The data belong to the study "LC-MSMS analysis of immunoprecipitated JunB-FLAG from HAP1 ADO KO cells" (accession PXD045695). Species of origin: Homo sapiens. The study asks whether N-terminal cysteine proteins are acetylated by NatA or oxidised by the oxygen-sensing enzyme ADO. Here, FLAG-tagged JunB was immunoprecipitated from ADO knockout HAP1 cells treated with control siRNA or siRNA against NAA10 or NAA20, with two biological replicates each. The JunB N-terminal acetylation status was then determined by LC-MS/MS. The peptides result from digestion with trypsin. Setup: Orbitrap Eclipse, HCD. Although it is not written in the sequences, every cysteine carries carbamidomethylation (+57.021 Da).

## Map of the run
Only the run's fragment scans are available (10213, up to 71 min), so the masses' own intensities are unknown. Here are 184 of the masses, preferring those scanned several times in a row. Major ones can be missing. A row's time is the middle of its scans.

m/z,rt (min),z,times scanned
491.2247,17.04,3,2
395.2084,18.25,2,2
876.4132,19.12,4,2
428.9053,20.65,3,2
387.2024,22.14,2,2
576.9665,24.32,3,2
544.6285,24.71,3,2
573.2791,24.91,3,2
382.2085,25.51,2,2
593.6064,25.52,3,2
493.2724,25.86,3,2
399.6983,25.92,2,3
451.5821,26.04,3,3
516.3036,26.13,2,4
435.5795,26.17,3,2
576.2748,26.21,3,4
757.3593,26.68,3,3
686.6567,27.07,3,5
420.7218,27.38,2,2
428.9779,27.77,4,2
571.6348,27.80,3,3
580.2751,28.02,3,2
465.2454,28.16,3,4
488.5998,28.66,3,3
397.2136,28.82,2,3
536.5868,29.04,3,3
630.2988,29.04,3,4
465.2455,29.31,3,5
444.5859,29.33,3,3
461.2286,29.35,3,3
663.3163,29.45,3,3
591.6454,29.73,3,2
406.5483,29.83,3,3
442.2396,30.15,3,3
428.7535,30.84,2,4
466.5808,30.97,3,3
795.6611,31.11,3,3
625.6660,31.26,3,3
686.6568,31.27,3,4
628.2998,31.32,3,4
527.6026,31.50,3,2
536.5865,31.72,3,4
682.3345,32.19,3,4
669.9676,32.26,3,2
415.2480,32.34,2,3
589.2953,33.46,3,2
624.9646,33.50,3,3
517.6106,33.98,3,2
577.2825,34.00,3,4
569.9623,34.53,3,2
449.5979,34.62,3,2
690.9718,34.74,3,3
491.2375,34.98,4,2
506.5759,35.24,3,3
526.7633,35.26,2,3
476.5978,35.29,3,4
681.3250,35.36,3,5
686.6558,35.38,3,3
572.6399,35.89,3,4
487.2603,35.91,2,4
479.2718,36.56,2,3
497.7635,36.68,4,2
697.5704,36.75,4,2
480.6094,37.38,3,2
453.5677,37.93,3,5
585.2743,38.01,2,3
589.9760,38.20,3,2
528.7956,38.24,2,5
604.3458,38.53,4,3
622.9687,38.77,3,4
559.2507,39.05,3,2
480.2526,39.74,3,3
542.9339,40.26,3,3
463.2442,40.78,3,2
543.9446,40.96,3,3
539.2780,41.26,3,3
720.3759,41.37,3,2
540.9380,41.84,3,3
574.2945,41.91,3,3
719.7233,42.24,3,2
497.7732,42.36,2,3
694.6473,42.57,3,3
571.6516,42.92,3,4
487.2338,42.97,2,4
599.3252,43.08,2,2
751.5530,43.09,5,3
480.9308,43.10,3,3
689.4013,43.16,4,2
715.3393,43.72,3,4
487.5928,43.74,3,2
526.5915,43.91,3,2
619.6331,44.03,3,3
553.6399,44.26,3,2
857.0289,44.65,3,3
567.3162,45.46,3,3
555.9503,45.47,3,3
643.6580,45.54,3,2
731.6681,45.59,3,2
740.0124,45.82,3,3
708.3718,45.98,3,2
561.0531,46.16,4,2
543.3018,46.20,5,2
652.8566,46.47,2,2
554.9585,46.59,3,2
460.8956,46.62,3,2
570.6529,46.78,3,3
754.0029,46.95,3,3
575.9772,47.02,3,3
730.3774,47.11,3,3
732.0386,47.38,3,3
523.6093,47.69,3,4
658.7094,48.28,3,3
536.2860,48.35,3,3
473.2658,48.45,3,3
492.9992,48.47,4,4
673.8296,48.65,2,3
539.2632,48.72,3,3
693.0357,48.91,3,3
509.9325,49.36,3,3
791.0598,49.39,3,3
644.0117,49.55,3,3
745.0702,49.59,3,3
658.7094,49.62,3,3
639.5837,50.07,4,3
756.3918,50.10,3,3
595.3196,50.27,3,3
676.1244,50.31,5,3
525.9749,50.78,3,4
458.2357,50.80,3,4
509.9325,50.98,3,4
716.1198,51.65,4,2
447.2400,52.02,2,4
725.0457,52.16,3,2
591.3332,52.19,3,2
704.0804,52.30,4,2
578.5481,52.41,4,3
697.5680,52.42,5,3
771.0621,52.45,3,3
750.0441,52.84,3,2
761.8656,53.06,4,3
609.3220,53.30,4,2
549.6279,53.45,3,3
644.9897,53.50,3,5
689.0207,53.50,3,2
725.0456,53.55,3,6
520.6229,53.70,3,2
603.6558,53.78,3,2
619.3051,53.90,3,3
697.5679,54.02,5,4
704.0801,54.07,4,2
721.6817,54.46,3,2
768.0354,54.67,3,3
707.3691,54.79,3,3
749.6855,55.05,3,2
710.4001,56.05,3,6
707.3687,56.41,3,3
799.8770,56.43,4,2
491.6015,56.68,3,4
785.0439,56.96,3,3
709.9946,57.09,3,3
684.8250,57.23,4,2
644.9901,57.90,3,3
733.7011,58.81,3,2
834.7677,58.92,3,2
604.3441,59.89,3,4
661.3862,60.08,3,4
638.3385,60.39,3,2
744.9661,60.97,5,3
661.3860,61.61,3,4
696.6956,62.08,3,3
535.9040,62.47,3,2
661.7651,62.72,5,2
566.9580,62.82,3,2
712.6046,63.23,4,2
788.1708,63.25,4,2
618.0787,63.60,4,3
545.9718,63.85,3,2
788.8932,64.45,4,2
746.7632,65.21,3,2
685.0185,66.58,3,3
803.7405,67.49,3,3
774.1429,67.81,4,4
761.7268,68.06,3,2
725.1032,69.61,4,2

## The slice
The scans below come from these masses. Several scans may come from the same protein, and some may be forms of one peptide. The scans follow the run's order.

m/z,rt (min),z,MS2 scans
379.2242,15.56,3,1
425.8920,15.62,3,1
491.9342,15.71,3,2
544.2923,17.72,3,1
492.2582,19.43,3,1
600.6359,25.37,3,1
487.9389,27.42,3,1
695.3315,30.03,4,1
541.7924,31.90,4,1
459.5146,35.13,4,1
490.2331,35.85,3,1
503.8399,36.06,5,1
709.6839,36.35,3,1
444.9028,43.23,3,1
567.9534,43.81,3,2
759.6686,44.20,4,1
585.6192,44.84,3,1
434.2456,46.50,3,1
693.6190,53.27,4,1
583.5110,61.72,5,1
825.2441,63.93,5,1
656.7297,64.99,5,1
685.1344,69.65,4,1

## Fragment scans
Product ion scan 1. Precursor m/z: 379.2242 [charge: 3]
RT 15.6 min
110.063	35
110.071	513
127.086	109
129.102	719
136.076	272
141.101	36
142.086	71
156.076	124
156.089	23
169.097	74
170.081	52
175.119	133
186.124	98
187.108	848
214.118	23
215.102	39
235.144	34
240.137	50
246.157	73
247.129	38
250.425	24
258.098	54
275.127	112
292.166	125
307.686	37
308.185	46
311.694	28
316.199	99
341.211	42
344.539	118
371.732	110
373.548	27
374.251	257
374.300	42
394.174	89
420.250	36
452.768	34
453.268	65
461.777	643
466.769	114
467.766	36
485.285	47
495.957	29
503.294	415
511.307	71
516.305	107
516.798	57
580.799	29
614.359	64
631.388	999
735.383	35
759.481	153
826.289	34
Best match: NVYKKEKAR (0.99)
Assigned peaks: immonium Y 136.076 | y1 175.119 | a2 186.124 | b2 214.118 | y2 246.157 | internal YK 292.166 | y5-NH3++ 307.686 | b5-H2O++ 308.185 | y5++ 316.199 | y8+++ 341.211 | y6-NH3++ 371.732 | parent-NH3+++ 373.548 | y3 374.251 | y7-H2O++ 452.768 | y7-NH3++ 453.268 | y7++ 461.777 | y4-H2O 485.285 | y4 503.294 | y8++ 511.307 | y5-NH3 614.359 | y5 631.388 | y6 759.481

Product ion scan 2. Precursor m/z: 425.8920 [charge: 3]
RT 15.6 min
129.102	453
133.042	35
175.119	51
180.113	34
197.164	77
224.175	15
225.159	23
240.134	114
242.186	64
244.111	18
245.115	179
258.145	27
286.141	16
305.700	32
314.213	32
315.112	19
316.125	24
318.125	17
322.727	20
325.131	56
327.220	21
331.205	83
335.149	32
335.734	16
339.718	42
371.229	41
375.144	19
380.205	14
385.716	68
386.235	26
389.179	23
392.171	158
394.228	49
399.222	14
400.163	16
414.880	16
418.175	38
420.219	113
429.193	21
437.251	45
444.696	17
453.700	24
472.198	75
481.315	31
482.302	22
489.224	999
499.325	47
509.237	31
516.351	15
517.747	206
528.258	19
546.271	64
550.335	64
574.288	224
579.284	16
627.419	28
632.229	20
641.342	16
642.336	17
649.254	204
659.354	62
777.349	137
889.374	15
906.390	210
Best match: KLKEKCPGCR (0.99)
Assigned peaks: immonium C(cam) 133.042 | y1 175.119 | b2-H2O 224.175 | b2-NH3 225.159 | internal KE-H2O 240.134 | b2 242.186 | y4++ 245.115 | internal KE 258.145 | b5-NH3++ 305.700 | b5++ 314.213 | internal CPG 315.112 | y2-NH3 318.125 | y5++ 325.131 | y2 335.149 | internal LKE 371.229 | y3-NH3 375.144 | b6-NH3++ 385.716 | y6++ 389.179 | y3 392.171 | b6++ 394.228 | internal EKC-H2O 400.163 | internal EKC 418.175 | parent-NH3+++ 420.219 | y7-H2O++ 444.696 | y7++ 453.700 | y4-NH3 472.198 | b4-H2O 481.315 | b4-NH3 482.302 | y4 489.224 | b4 499.325 | y8-NH3++ 509.237 | y8++ 517.747 | internal KEKC 546.271 | y9++ 574.288 | b5 627.419 | y5-NH3 632.229 | y5 649.254 | y6 777.349 | y7 906.390

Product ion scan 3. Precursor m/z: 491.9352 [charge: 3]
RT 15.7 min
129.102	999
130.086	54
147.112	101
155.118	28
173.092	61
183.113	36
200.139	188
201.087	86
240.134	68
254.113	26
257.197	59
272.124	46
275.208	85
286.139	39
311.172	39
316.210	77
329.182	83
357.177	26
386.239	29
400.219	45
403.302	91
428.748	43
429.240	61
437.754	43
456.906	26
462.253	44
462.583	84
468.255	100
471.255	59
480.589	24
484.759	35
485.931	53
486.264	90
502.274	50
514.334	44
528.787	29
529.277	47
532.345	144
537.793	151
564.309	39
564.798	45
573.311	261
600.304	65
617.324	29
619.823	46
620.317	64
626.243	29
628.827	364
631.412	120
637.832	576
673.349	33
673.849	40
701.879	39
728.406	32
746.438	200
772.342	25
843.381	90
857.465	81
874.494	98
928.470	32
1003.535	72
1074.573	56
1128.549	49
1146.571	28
Best match: AKEAAEQDVEKKK (0.99)
Assigned peaks: y1-H2O 129.102 | y1-NH3 130.086 | y1 147.112 | internal EA-CO 173.092 | b2-NH3 183.113 | b2 200.139 | internal EA 201.087 | internal EAA-H2O 254.113 | y2-H2O 257.197 | internal EAA 272.124 | y2 275.208 | b3-H2O 311.172 | y5++ 316.210 | b3 329.182 | internal EKK 386.239 | b4 400.219 | y3 403.302 | y7-H2O++ 428.748 | y7-NH3++ 429.240 | y7++ 437.754 | y12+++ 468.255 | b5 471.255 | parent-H2O+++ 485.931 | parent-NH3+++ 486.264 | y8++ 502.274 | y4-H2O 514.334 | y9-H2O++ 528.787 | y9-NH3++ 529.277 | y4 532.345 | y9++ 537.793 | y10-H2O++ 564.309 | y10-NH3++ 564.798 | y10++ 573.311 | y11-H2O++ 628.827 | y5 631.412 | y11++ 637.832 | y12++ 701.879 | y6 746.438 | b8 843.381 | y7-NH3 857.465 | y7 874.494 | y8 1003.535 | y9 1074.573

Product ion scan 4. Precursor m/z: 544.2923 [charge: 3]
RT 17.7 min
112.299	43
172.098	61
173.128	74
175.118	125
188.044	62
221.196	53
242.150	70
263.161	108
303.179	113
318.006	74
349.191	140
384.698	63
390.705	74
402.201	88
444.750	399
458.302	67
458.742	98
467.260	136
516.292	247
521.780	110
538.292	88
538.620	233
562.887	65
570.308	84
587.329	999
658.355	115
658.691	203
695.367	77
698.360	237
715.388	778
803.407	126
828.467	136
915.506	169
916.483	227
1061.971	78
Best match: RNKSTESLQANVQR (0.99)
Assigned peaks: y1 175.118 | internal LQ 242.150 | y2 303.179 | b7++ 402.201 | b8++ 458.742 | y4 516.292 | parent-H2O+++ 538.292 | parent-NH3+++ 538.620 | b5-NH3 570.308 | b5 587.329 | b6-H2O 698.360 | y6 715.388 | b7 803.407 | y7 828.467 | y8 915.506 | b8 916.483

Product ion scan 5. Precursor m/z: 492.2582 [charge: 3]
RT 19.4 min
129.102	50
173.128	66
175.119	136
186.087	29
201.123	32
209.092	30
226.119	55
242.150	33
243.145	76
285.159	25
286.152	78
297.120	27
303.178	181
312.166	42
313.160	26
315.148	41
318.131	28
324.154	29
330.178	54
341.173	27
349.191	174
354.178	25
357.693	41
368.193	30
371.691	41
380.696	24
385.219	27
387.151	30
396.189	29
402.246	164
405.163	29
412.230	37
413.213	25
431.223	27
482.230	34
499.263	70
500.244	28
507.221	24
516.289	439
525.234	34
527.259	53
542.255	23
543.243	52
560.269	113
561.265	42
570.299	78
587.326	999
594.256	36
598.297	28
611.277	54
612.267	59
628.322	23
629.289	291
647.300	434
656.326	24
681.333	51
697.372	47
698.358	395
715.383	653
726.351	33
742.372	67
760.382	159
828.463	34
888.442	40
Compared with scan 4, the neutral mass is about 156.10 Da lighter. Recurring here: that scan's y1, y2, y4, y6 and y7. Shifted by that mass, divided by the ion's charge: scan 4's b5 to 431.223 (b4 here), b7 to 647.300 (b6 here), b7++ to 324.154 (b6++ here), b8 to 760.382 (b7 here), b8++ to 380.696 (b7++ here).
Best match: NKSTESLQANVQR (0.99)
Assigned peaks: internal SL-CO 173.128 | y1 175.119 | internal AN 186.087 | internal SL 201.123 | b2-NH3 226.119 | internal LQ 242.150 | b2 243.145 | y2-NH3 286.152 | y2 303.178 | b3-H2O 312.166 | b6-H2O++ 315.148 | internal STE 318.131 | b6++ 324.154 | b3 330.178 | b7-H2O++ 371.691 | b7++ 380.696 | y3-NH3 385.219 | y3 402.246 | internal STES 405.163 | b4-H2O 413.213 | b4 431.223 | y4-NH3 499.263 | y4 516.289 | b5-H2O 542.255 | b5-NH3 543.243 | b5 560.269 | y5-NH3 570.299 | y5 587.326 | b6-H2O 629.289 | b6 647.300 | y6-NH3 698.358 | y6 715.383 | b7-H2O 742.372 | b7 760.382 | y7 828.463 | b8 888.442

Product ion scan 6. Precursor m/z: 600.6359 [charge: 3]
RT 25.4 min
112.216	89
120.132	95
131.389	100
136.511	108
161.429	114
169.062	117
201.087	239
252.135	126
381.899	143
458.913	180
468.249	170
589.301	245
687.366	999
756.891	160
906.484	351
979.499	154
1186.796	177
Best match: EPAEPVAAEPKQSGSFR (0.60)
Assigned peaks: internal AE 201.087 | internal PVAAE 468.249 | y11++ 589.301 | y13++ 687.366 | y8 906.484

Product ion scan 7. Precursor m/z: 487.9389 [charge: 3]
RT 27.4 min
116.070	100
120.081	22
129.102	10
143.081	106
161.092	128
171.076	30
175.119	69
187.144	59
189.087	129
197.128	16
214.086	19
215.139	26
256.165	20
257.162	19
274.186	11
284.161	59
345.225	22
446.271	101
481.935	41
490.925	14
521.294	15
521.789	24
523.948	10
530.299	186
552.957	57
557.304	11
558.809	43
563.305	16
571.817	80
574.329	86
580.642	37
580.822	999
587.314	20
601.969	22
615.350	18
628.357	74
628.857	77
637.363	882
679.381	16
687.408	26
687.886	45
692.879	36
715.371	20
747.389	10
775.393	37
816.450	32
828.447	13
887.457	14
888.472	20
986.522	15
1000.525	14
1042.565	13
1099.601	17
Best match: STITSREIQTAVR (0.99)
Assigned peaks: a2 161.092 | b2-H2O 171.076 | y1 175.119 | internal TI-CO 187.144 | b2 189.087 | internal TI-H2O 197.128 | internal TI 215.139 | y2-NH3 257.162 | y2 274.186 | b3-H2O 284.161 | y3 345.225 | y4 446.271 | parent-H2O+++ 481.935 | y9-H2O++ 521.294 | y9-NH3++ 521.789 | y9++ 530.299 | y5-NH3 557.304 | y10-H2O++ 571.817 | y5 574.329 | y10++ 580.822 | y11-H2O++ 628.357 | y11-NH3++ 628.857 | y11++ 637.363 | y12-NH3++ 679.381 | y6 687.408 | y12++ 687.886 | b7 775.393 | y7 816.450 | b8 888.472 | y9-NH3 1042.565

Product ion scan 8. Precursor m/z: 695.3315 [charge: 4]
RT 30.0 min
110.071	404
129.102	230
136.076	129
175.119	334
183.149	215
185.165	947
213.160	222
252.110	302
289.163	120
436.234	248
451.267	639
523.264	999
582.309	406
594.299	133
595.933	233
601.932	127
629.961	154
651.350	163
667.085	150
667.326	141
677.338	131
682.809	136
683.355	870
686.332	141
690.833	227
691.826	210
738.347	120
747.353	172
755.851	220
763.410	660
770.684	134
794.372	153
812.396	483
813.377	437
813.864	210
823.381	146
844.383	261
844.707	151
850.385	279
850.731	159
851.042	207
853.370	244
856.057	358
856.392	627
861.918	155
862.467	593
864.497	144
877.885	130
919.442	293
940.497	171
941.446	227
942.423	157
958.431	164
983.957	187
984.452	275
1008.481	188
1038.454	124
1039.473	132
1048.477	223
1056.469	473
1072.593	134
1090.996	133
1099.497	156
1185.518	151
Best match: VIDAAKHAHKFCNTEDEETMYLR (0.90)
Assigned peaks: immonium H 110.071 | immonium Y 136.076 | y1 175.119 | a2 185.165 | b2 213.160 | y3 451.267 | y4 582.309 | y5 683.355 | parent-H2O++++ 690.833 | y6 812.396 | y21+++ 856.057 | y21+++ M+1 856.392 | b15++ 861.918 | b16++ 919.442 | y7 941.446 | b17++ 983.957 | b17++ M+1 984.452 | y8-H2O 1038.454 | b18-H2O++ 1039.473 | b18++ 1048.477 | y8 1056.469 | y17++ 1090.996 | y9 1185.518

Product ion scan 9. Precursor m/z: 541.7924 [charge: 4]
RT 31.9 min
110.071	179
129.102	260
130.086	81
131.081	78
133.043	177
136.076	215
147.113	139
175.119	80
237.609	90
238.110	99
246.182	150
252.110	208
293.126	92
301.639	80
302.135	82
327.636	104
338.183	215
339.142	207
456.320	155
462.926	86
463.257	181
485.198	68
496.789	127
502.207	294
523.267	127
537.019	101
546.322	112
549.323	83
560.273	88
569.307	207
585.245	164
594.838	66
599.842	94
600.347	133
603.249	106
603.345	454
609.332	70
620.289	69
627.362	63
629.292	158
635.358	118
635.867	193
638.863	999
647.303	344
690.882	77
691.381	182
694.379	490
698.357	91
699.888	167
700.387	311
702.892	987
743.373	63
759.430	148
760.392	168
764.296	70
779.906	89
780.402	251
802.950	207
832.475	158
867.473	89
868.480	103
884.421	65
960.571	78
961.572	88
Relative to scan 5, the neutral mass is about 689.39 Da heavier. Recurring here: scan 5's b5, b6, b7 and y1.
Best match: NKSTESLQANVQRLKEYR (0.99)
Assigned peaks: immonium Y 136.076 | y1 175.119 | y2 338.183 | y7++ 496.789 | y8++ 546.322 | b5 560.273 | y9-NH3++ 594.838 | y9++ 603.345 | b6-H2O 629.292 | y10++ 638.863 | b6 647.303 | y5-NH3 691.381 | y11-NH3++ 694.379 | y11++ 702.892 | y12++ 759.430 | b7 760.392 | y13++ 802.950 | y14++ 867.473

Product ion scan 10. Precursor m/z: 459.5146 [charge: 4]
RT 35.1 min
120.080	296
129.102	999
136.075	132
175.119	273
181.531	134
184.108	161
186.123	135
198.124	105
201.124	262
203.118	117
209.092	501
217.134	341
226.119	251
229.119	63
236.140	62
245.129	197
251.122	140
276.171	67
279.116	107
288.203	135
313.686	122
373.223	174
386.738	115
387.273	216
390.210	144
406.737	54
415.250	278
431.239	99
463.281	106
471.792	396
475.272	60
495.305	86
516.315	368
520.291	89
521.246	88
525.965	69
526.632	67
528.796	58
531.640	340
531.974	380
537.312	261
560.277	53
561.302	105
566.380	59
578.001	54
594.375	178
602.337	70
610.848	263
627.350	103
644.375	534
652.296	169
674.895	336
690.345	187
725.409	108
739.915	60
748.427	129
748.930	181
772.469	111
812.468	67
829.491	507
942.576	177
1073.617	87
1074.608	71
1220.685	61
Best match: NKPFKFMLGKQEVIR (0.99)
Assigned peaks: immonium F 120.080 | y1 175.119 | internal GK 186.123 | internal EV-CO 201.124 | internal PF-CO 217.134 | b2-NH3 226.119 | internal EV 229.119 | internal PF 245.129 | internal FM-CO 251.122 | internal FK 276.171 | internal FM 279.116 | y2 288.203 | y5-H2O++ 313.686 | internal KPF 373.223 | y6++ 386.738 | y3 387.273 | y7-NH3++ 406.737 | y7++ 415.250 | y8-NH3++ 463.281 | y8++ 471.792 | y4 516.315 | internal PFKF 520.291 | y9-NH3++ 528.796 | y13+++ 531.640 | y13+++ M+1 531.974 | y9++ 537.312 | y10-NH3++ 602.337 | y10++ 610.848 | y5-NH3 627.350 | y5 644.375 | y11++ 674.895 | y12-NH3++ 739.915 | y12++ 748.427 | y12++ M+1 748.930 | y6 772.469 | y7-NH3 812.468 | y7 829.491 | y8 942.576 | y9 1073.617 | y10 1220.685
Another precursor seems to contribute: RPIQVMMMGSAR [z=3] - y4 390.210 | b4 495.305 | b5 594.375 | y6 652.296

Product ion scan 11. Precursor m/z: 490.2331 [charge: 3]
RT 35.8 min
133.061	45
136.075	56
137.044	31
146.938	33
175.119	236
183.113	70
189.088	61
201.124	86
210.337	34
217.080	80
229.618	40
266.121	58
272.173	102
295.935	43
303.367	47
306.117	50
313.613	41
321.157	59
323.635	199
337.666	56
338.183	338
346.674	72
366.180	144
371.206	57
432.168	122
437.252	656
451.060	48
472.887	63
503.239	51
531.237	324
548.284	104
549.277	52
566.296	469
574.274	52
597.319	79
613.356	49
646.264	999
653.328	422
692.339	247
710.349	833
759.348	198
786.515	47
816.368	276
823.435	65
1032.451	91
Best match: DCRVDLGSEVYR (0.99)
Assigned peaks: immonium Y 136.075 | y1 175.119 | b4++ 266.121 | y2-NH3 321.157 | b5++ 323.635 | y2 338.183 | y6-H2O++ 346.674 | internal RVD 371.206 | b3 432.168 | y3 437.252 | a4 503.239 | b4 531.237 | y4-H2O 548.284 | y4 566.296 | y10++ 597.319 | b5 646.264 | y5 653.328 | y6-H2O 692.339 | y6 710.349 | b6 759.348 | b7 816.368 | y7 823.435 | b9 1032.451

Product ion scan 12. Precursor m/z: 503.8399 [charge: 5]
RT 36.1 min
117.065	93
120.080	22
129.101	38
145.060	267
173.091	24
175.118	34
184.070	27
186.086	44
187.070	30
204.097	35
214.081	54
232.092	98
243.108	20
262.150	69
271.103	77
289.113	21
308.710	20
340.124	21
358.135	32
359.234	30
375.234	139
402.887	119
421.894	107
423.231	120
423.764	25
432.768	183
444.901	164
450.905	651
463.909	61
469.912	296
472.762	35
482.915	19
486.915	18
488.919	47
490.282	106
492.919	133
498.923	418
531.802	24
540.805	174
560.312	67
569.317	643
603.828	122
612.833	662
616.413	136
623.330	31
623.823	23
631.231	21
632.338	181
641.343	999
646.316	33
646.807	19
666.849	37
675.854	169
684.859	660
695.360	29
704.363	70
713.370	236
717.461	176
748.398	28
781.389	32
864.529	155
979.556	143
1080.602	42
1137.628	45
Best match: GQTCVVHYTGMLEDGKKFDSSR (0.60)
Assigned peaks: immonium F 120.080 | y1 175.118 | b2 186.086 | y2 262.150

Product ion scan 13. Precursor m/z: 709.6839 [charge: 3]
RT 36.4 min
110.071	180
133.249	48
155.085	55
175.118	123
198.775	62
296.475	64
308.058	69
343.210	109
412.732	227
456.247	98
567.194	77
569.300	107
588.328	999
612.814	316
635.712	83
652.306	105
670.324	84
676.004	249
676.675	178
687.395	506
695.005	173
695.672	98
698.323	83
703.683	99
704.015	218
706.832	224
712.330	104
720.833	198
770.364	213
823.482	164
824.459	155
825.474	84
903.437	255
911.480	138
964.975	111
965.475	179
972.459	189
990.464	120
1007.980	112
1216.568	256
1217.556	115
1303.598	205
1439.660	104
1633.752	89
Best match: TPTNARFDSPESHVGVAWR (0.99)
Assigned peaks: immonium H 110.071 | y1 175.118 | y7++ 412.732 | y8++ 456.247 | y10++ 569.300 | y5 588.328 | y11++ 612.814 | b12++ 652.306 | y12++ 670.324 | y18+++ 676.004 | y6 687.395 | parent-H2O+++ 703.683 | parent-NH3+++ 704.015 | b13++ 720.833 | b14++ 770.364 | y7 824.459 | b8 903.437 | y8 911.480 | y17++ 964.975 | y17++ M+1 965.475 | b9-H2O 972.459 | b9 990.464 | b11 1216.568 | b12 1303.598

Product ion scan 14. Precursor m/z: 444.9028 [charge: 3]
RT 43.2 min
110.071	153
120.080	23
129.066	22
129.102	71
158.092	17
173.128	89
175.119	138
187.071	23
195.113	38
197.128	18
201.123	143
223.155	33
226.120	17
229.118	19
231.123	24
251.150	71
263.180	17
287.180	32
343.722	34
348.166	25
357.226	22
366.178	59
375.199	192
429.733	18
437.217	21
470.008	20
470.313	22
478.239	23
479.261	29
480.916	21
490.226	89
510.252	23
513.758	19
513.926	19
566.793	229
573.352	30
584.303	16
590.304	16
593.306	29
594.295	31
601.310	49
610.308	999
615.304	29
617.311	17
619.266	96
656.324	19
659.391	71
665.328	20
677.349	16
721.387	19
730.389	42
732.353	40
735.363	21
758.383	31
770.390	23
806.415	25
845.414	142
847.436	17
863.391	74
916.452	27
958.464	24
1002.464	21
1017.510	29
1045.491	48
Best match: ISLRMIEDAER (0.99)
Assigned peaks: y1-NH3 158.092 | a2 173.128 | y1 175.119 | internal DA 187.071 | b2 201.123 | internal SLR 357.226 | y3 375.199 | b4 470.313 | y4 490.226 | y8++ 510.252 | y9++ 566.793 | y10-H2O++ 601.310 | y10++ 610.308 | y5 619.266 | y6 732.353 | y7 863.391 | y8-NH3 1002.464

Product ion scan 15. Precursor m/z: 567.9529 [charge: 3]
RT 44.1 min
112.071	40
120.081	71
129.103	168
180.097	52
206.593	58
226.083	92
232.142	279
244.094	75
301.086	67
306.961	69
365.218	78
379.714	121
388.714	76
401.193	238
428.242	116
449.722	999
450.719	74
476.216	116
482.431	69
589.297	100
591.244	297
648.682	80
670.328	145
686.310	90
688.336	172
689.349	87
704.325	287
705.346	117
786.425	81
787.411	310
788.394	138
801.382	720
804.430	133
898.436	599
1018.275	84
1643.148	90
Best match: QDFSKVVPPLDEDGR (0.99)
Assigned peaks: immonium F 120.081 | b2-H2O 226.083 | y2 232.142 | b2 244.094 | y7++ 401.193 | y8++ 449.722 | y4 476.216 | y5 591.244 | y6-H2O 686.310 | b6-NH3 688.336 | y6 704.325 | b7-H2O 786.425 | y14++ 787.411 | y7 801.382 | b7 804.430 | y8 898.436

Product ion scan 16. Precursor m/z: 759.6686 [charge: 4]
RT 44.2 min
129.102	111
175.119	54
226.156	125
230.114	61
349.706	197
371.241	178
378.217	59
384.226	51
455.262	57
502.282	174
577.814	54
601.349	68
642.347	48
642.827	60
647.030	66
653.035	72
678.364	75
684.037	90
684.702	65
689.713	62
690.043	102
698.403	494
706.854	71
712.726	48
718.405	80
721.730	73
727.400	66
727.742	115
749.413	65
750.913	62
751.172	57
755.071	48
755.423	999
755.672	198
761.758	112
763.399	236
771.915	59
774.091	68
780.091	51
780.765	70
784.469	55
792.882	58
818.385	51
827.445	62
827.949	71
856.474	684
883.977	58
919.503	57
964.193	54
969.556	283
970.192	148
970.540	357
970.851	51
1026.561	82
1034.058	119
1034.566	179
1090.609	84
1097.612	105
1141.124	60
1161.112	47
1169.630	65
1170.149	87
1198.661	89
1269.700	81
Best match: KPSAPKKGDSSAEELKLATQLTGPVMPVR (0.99)
Assigned peaks: y1 175.119 | b2 226.156 | internal TQ 230.114 | y6++ 349.706 | y3 371.241 | y7++ 378.217 | b4 384.226 | b9++ 455.262 | y4 502.282 | b12++ 577.814 | y5 601.349 | b19+++ 647.030 | b20+++ 689.713 | b20+++ M+1 690.043 | y6 698.403 | b14++ 706.854 | b21+++ 727.400 | y7 755.423 | b15++ 763.399 | b23+++ 780.091 | b16++ 827.445 | b16++ M+1 827.949 | y8 856.474 | b17++ 883.977 | b18++ 919.503 | y9 969.556 | b20++ 1034.058 | b20++ M+1 1034.566 | b21++ 1090.609 | y10 1097.612 | b22++ 1141.124 | b23-NH3++ 1161.112 | b23++ 1169.630 | y11 1198.661 | y12 1269.700

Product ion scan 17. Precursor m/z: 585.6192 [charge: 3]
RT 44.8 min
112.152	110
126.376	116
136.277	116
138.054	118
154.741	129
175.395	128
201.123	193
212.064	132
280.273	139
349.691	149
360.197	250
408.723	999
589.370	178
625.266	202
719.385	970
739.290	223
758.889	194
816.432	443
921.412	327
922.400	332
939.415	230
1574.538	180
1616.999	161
Best match: DLGSHDNLSPPFVNSR (0.90)
Assigned peaks: a2 201.123 | y6++ 360.197 | y7++ 408.723 | b6 625.266 | y6 719.385 | b7 739.290 | y7 816.432 | b9-H2O 921.412 | b9-NH3 922.400 | b9 939.415

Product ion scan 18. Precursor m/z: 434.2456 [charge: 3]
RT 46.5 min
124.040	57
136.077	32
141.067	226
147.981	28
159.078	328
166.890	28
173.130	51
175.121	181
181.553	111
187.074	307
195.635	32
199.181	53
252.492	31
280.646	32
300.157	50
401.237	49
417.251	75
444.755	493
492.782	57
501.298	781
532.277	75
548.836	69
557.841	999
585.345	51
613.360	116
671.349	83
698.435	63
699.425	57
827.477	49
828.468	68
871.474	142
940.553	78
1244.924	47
Best match: GELLSLRDIER (0.99)
Assigned peaks: a2 159.078 | y1 175.121 | b2 187.074 | b3 300.157 | y6++ 401.237 | y3 417.251 | y7++ 444.755 | y8-NH3++ 492.782 | y8++ 501.298 | y4 532.277 | y9-H2O++ 548.836 | y9++ 557.841 | b6 613.360 | y5-NH3 671.349 | y7-NH3 871.474

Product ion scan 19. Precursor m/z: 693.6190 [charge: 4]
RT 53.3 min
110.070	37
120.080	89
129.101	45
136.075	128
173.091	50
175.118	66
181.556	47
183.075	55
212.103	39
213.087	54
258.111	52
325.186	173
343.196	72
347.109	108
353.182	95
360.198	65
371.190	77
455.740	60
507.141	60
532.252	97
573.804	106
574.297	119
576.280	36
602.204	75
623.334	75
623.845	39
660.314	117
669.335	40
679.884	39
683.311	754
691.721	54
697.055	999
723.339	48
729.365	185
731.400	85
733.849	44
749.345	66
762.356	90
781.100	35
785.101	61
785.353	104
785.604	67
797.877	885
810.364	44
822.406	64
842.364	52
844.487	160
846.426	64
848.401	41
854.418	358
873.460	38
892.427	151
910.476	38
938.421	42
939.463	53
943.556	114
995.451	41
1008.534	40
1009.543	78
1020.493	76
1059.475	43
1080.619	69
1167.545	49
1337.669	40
Best match: QRGEPDPRDALTQQVHVLSLDQIR (0.90)
Assigned peaks: immonium H 110.070 | y1 175.118 | internal LTQ-H2O 325.186 | internal LTQ 343.196 | b12-NH3++ 660.314 | b6 683.311 | y18+++ 697.055 | y6 731.400 | b7-H2O 762.356 | y7 844.487 | b15++ 846.426 | y8 943.556 | y9 1080.619

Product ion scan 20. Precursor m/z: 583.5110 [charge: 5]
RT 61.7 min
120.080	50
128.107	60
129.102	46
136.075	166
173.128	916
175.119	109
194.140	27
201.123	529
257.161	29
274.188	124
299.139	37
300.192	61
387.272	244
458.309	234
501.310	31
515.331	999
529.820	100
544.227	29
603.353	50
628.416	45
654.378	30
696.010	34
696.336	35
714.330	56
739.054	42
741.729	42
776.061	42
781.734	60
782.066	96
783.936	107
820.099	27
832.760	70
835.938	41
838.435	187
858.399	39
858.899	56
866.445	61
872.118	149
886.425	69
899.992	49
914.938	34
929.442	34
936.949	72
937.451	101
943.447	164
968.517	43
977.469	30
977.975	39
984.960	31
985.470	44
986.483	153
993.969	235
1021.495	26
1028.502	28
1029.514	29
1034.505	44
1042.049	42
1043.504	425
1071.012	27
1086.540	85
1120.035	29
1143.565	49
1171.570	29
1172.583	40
Best match: TVVTGIEMFHKSLERAEAGDNLGALVR (0.99)
Assigned peaks: immonium F 120.080 | a2 173.128 | y1 175.119 | y3++ 194.140 | b2 201.123 | y2-NH3 257.161 | y2 274.188 | b3 300.192 | y3 387.272 | y4 458.309 | y5 515.331 | y6 628.416 | y21+++ 781.734 | y21+++ M+1 782.066 | y16++ 835.938 | y23+++ 838.435 | y24+++ 872.118 | y17++ 899.992 | y18++ 968.517 | y19++ 1042.049 | b20++ 1086.540 | b21++ 1143.565

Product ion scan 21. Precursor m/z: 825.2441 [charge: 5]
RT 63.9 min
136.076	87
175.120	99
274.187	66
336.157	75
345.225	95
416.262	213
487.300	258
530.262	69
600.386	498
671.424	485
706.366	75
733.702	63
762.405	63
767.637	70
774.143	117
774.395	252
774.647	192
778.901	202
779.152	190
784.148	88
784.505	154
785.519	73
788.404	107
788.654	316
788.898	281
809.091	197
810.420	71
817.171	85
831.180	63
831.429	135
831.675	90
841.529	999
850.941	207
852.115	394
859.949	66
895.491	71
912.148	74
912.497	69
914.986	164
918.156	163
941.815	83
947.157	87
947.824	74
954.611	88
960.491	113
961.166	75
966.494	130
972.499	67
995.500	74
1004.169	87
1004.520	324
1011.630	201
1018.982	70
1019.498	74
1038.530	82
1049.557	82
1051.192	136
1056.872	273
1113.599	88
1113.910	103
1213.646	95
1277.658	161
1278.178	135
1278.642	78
Best match: ISLRMIEDAERDGTLKPGDTIIEPTSGNTGIGLALAAAVR (0.90)
Assigned peaks: y1 175.120 | y2 274.187 | y3 345.225 | y4 416.262 | y5 487.300 | y6 600.386 | y7 671.424 | b12-H2O++ 706.366 | b20+++ 733.702 | y8 784.505 | b22+++ 809.091 | y9 841.529 | b15++ 850.941 | b23+++ 852.115 | b16++ 914.986 | b25+++ 918.156 | b26+++ 947.157 | y10 954.611 | b28+++ 1004.169 | y11 1011.630 | b30+++ 1056.872 | b23++ 1277.658

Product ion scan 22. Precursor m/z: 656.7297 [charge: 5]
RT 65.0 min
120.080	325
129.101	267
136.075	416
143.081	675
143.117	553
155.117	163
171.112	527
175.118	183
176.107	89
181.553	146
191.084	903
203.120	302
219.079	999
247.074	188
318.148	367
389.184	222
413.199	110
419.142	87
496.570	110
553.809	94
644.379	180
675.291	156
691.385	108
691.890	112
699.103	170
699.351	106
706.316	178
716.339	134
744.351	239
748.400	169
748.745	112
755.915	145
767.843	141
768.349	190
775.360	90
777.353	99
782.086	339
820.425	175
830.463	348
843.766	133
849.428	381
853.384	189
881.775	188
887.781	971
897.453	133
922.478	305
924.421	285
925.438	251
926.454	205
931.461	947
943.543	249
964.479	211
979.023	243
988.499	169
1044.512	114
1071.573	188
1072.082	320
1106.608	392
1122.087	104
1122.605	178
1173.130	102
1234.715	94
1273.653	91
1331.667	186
Best match: SMVAVMDSDTTGKLGFEEFKYLWNNIKR (0.99)
Assigned peaks: immonium F 120.080 | immonium Y 136.075 | internal VA-CO 143.117 | internal VA 171.112 | y1 175.118 | a2 191.084 | b2 219.079 | internal MD 247.074 | b3 318.148 | b4 389.184 | internal DSDT 419.142 | y8++ 553.809 | y5 644.379 | y10++ 691.385 | y10++ M+1 691.890 | y18+++ 748.400 | y11++ 755.915 | y19+++ 782.086 | y12++ 820.425 | y6 830.463 | y21+++ 849.428 | y22+++ 887.781 | y14++ 922.478 | y23+++ 931.461 | y7 943.543 | y24+++ 964.479 | y15++ 979.023 | y17++ 1071.573 | y17++ M+1 1072.082 | y8 1106.608 | y18++ 1122.087 | y9 1234.715 | y21++ 1273.653

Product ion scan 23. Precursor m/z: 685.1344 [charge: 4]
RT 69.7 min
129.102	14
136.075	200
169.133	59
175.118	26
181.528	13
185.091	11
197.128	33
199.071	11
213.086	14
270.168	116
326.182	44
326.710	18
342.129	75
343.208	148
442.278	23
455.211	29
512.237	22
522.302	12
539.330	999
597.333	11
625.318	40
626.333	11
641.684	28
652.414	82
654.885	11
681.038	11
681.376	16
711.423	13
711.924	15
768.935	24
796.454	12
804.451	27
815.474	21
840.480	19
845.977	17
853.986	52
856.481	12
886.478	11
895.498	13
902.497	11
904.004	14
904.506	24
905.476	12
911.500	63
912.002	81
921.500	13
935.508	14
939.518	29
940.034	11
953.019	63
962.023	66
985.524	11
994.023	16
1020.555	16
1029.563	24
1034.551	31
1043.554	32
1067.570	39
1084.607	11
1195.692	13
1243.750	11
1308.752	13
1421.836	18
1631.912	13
Best match: DPELGLKSVQKLLDAVDTYIPVPAR (0.99)
Assigned peaks: immonium Y 136.075 | internal PV-CO 169.133 | y1 175.118 | a2 185.091 | internal PV 197.128 | b2 213.086 | y5++ 270.168 | y3-NH3 326.182 | y6++ 326.710 | b3 342.129 | y3 343.208 | y4 442.278 | b4 455.211 | b5 512.237 | y5-NH3 522.302 | y5 539.330 | b6 625.318 | b18+++ 641.684 | y6 652.414 | b12++ 654.885 | b13++ 711.423 | b13++ M+1 711.924 | b14++ 768.935 | b15++ 804.451 | y7 815.474 | b16++ 853.986 | b17-H2O++ 902.497 | b17++ 911.500 | b17++ M+1 912.002 | b9-H2O 921.500 | b9 939.518 | b18-H2O++ 953.019 | b18++ 962.023 | b19-H2O++ 1034.551 | b19++ 1043.554 | b10 1067.570 | b12 1308.752 | b13 1421.836

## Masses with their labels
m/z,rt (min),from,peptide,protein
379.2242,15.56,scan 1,NVYKKEKAR,RPL13
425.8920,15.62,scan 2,KLKEKCPGCR,CBS
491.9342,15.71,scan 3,AKEAAEQDVEKKK,RPL13
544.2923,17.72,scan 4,RNKSTESLQANVQR,RPL13
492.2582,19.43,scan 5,NKSTESLQANVQR,RPL13
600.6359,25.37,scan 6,EPAEPVAAEPKQSGSFR (uncertain),"PDLIM4, if the peptide is right"
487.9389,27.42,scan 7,STITSREIQTAVR,H2BC5 (or a close relative)
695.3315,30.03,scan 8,VIDAAKHAHKFCNTEDEETMYLR,STEEP1
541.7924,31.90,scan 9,NKSTESLQANVQRLKEYR,RPL13
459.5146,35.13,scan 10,NKPFKFMLGKQEVIR,FKBP1A (or a close relative)
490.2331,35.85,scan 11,DCRVDLGSEVYR,PDLIM4
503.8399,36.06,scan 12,GQTCVVHYTGMLEDGKKFDSSR (uncertain),"FKBP1A, if the peptide is right"
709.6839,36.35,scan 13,TPTNARFDSPESHVGVAWR,CBS
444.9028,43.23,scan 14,ISLRMIEDAER,CBS
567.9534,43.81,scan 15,QDFSKVVPPLDEDGR,CDK2
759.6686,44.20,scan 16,KPSAPKKGDSSAEELKLATQLTGPVMPVR,RPL13
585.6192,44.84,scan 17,DLGSHDNLSPPFVNSR,TCF4
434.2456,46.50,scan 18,GELLSLRDIER,SDAD1
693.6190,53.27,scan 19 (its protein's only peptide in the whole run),QRGEPDPRDALTQQVHVLSLDQIR,SPRY2 (rests on one peptide)
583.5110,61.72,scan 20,TVVTGIEMFHKSLERAEAGDNLGALVR,TUFM
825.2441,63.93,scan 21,ISLRMIEDAERDGTLKPGDTIIEPTSGNTGIGLALAAAVR,CBS
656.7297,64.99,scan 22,SMVAVMDSDTTGKLGFEEFKYLWNNIKR,CAPNS1
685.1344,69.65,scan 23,DPELGLKSVQKLLDAVDTYIPVPAR,TUFM

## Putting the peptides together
- Scans 1, 3, 4, 5, 9 and 16: 6 peptides of Large ribosomal subunit protein eL13 (RPL13, P26373). These scans cover residues 103-121, 130-167 and 199-211 of its 211 residues.
- Scans 2, 13, 14 and 21: 4 peptides of Cystathionine beta-synthase (CBS, P35520). These scans cover residues 122-161, 191-209 and 267-276 of its 551 residues.
- Scans 20 and 23: 2 peptides of Elongation factor Tu, mitochondrial (TUFM, P49411). These scans cover residues 231-255 and 304-330 of its 455 residues.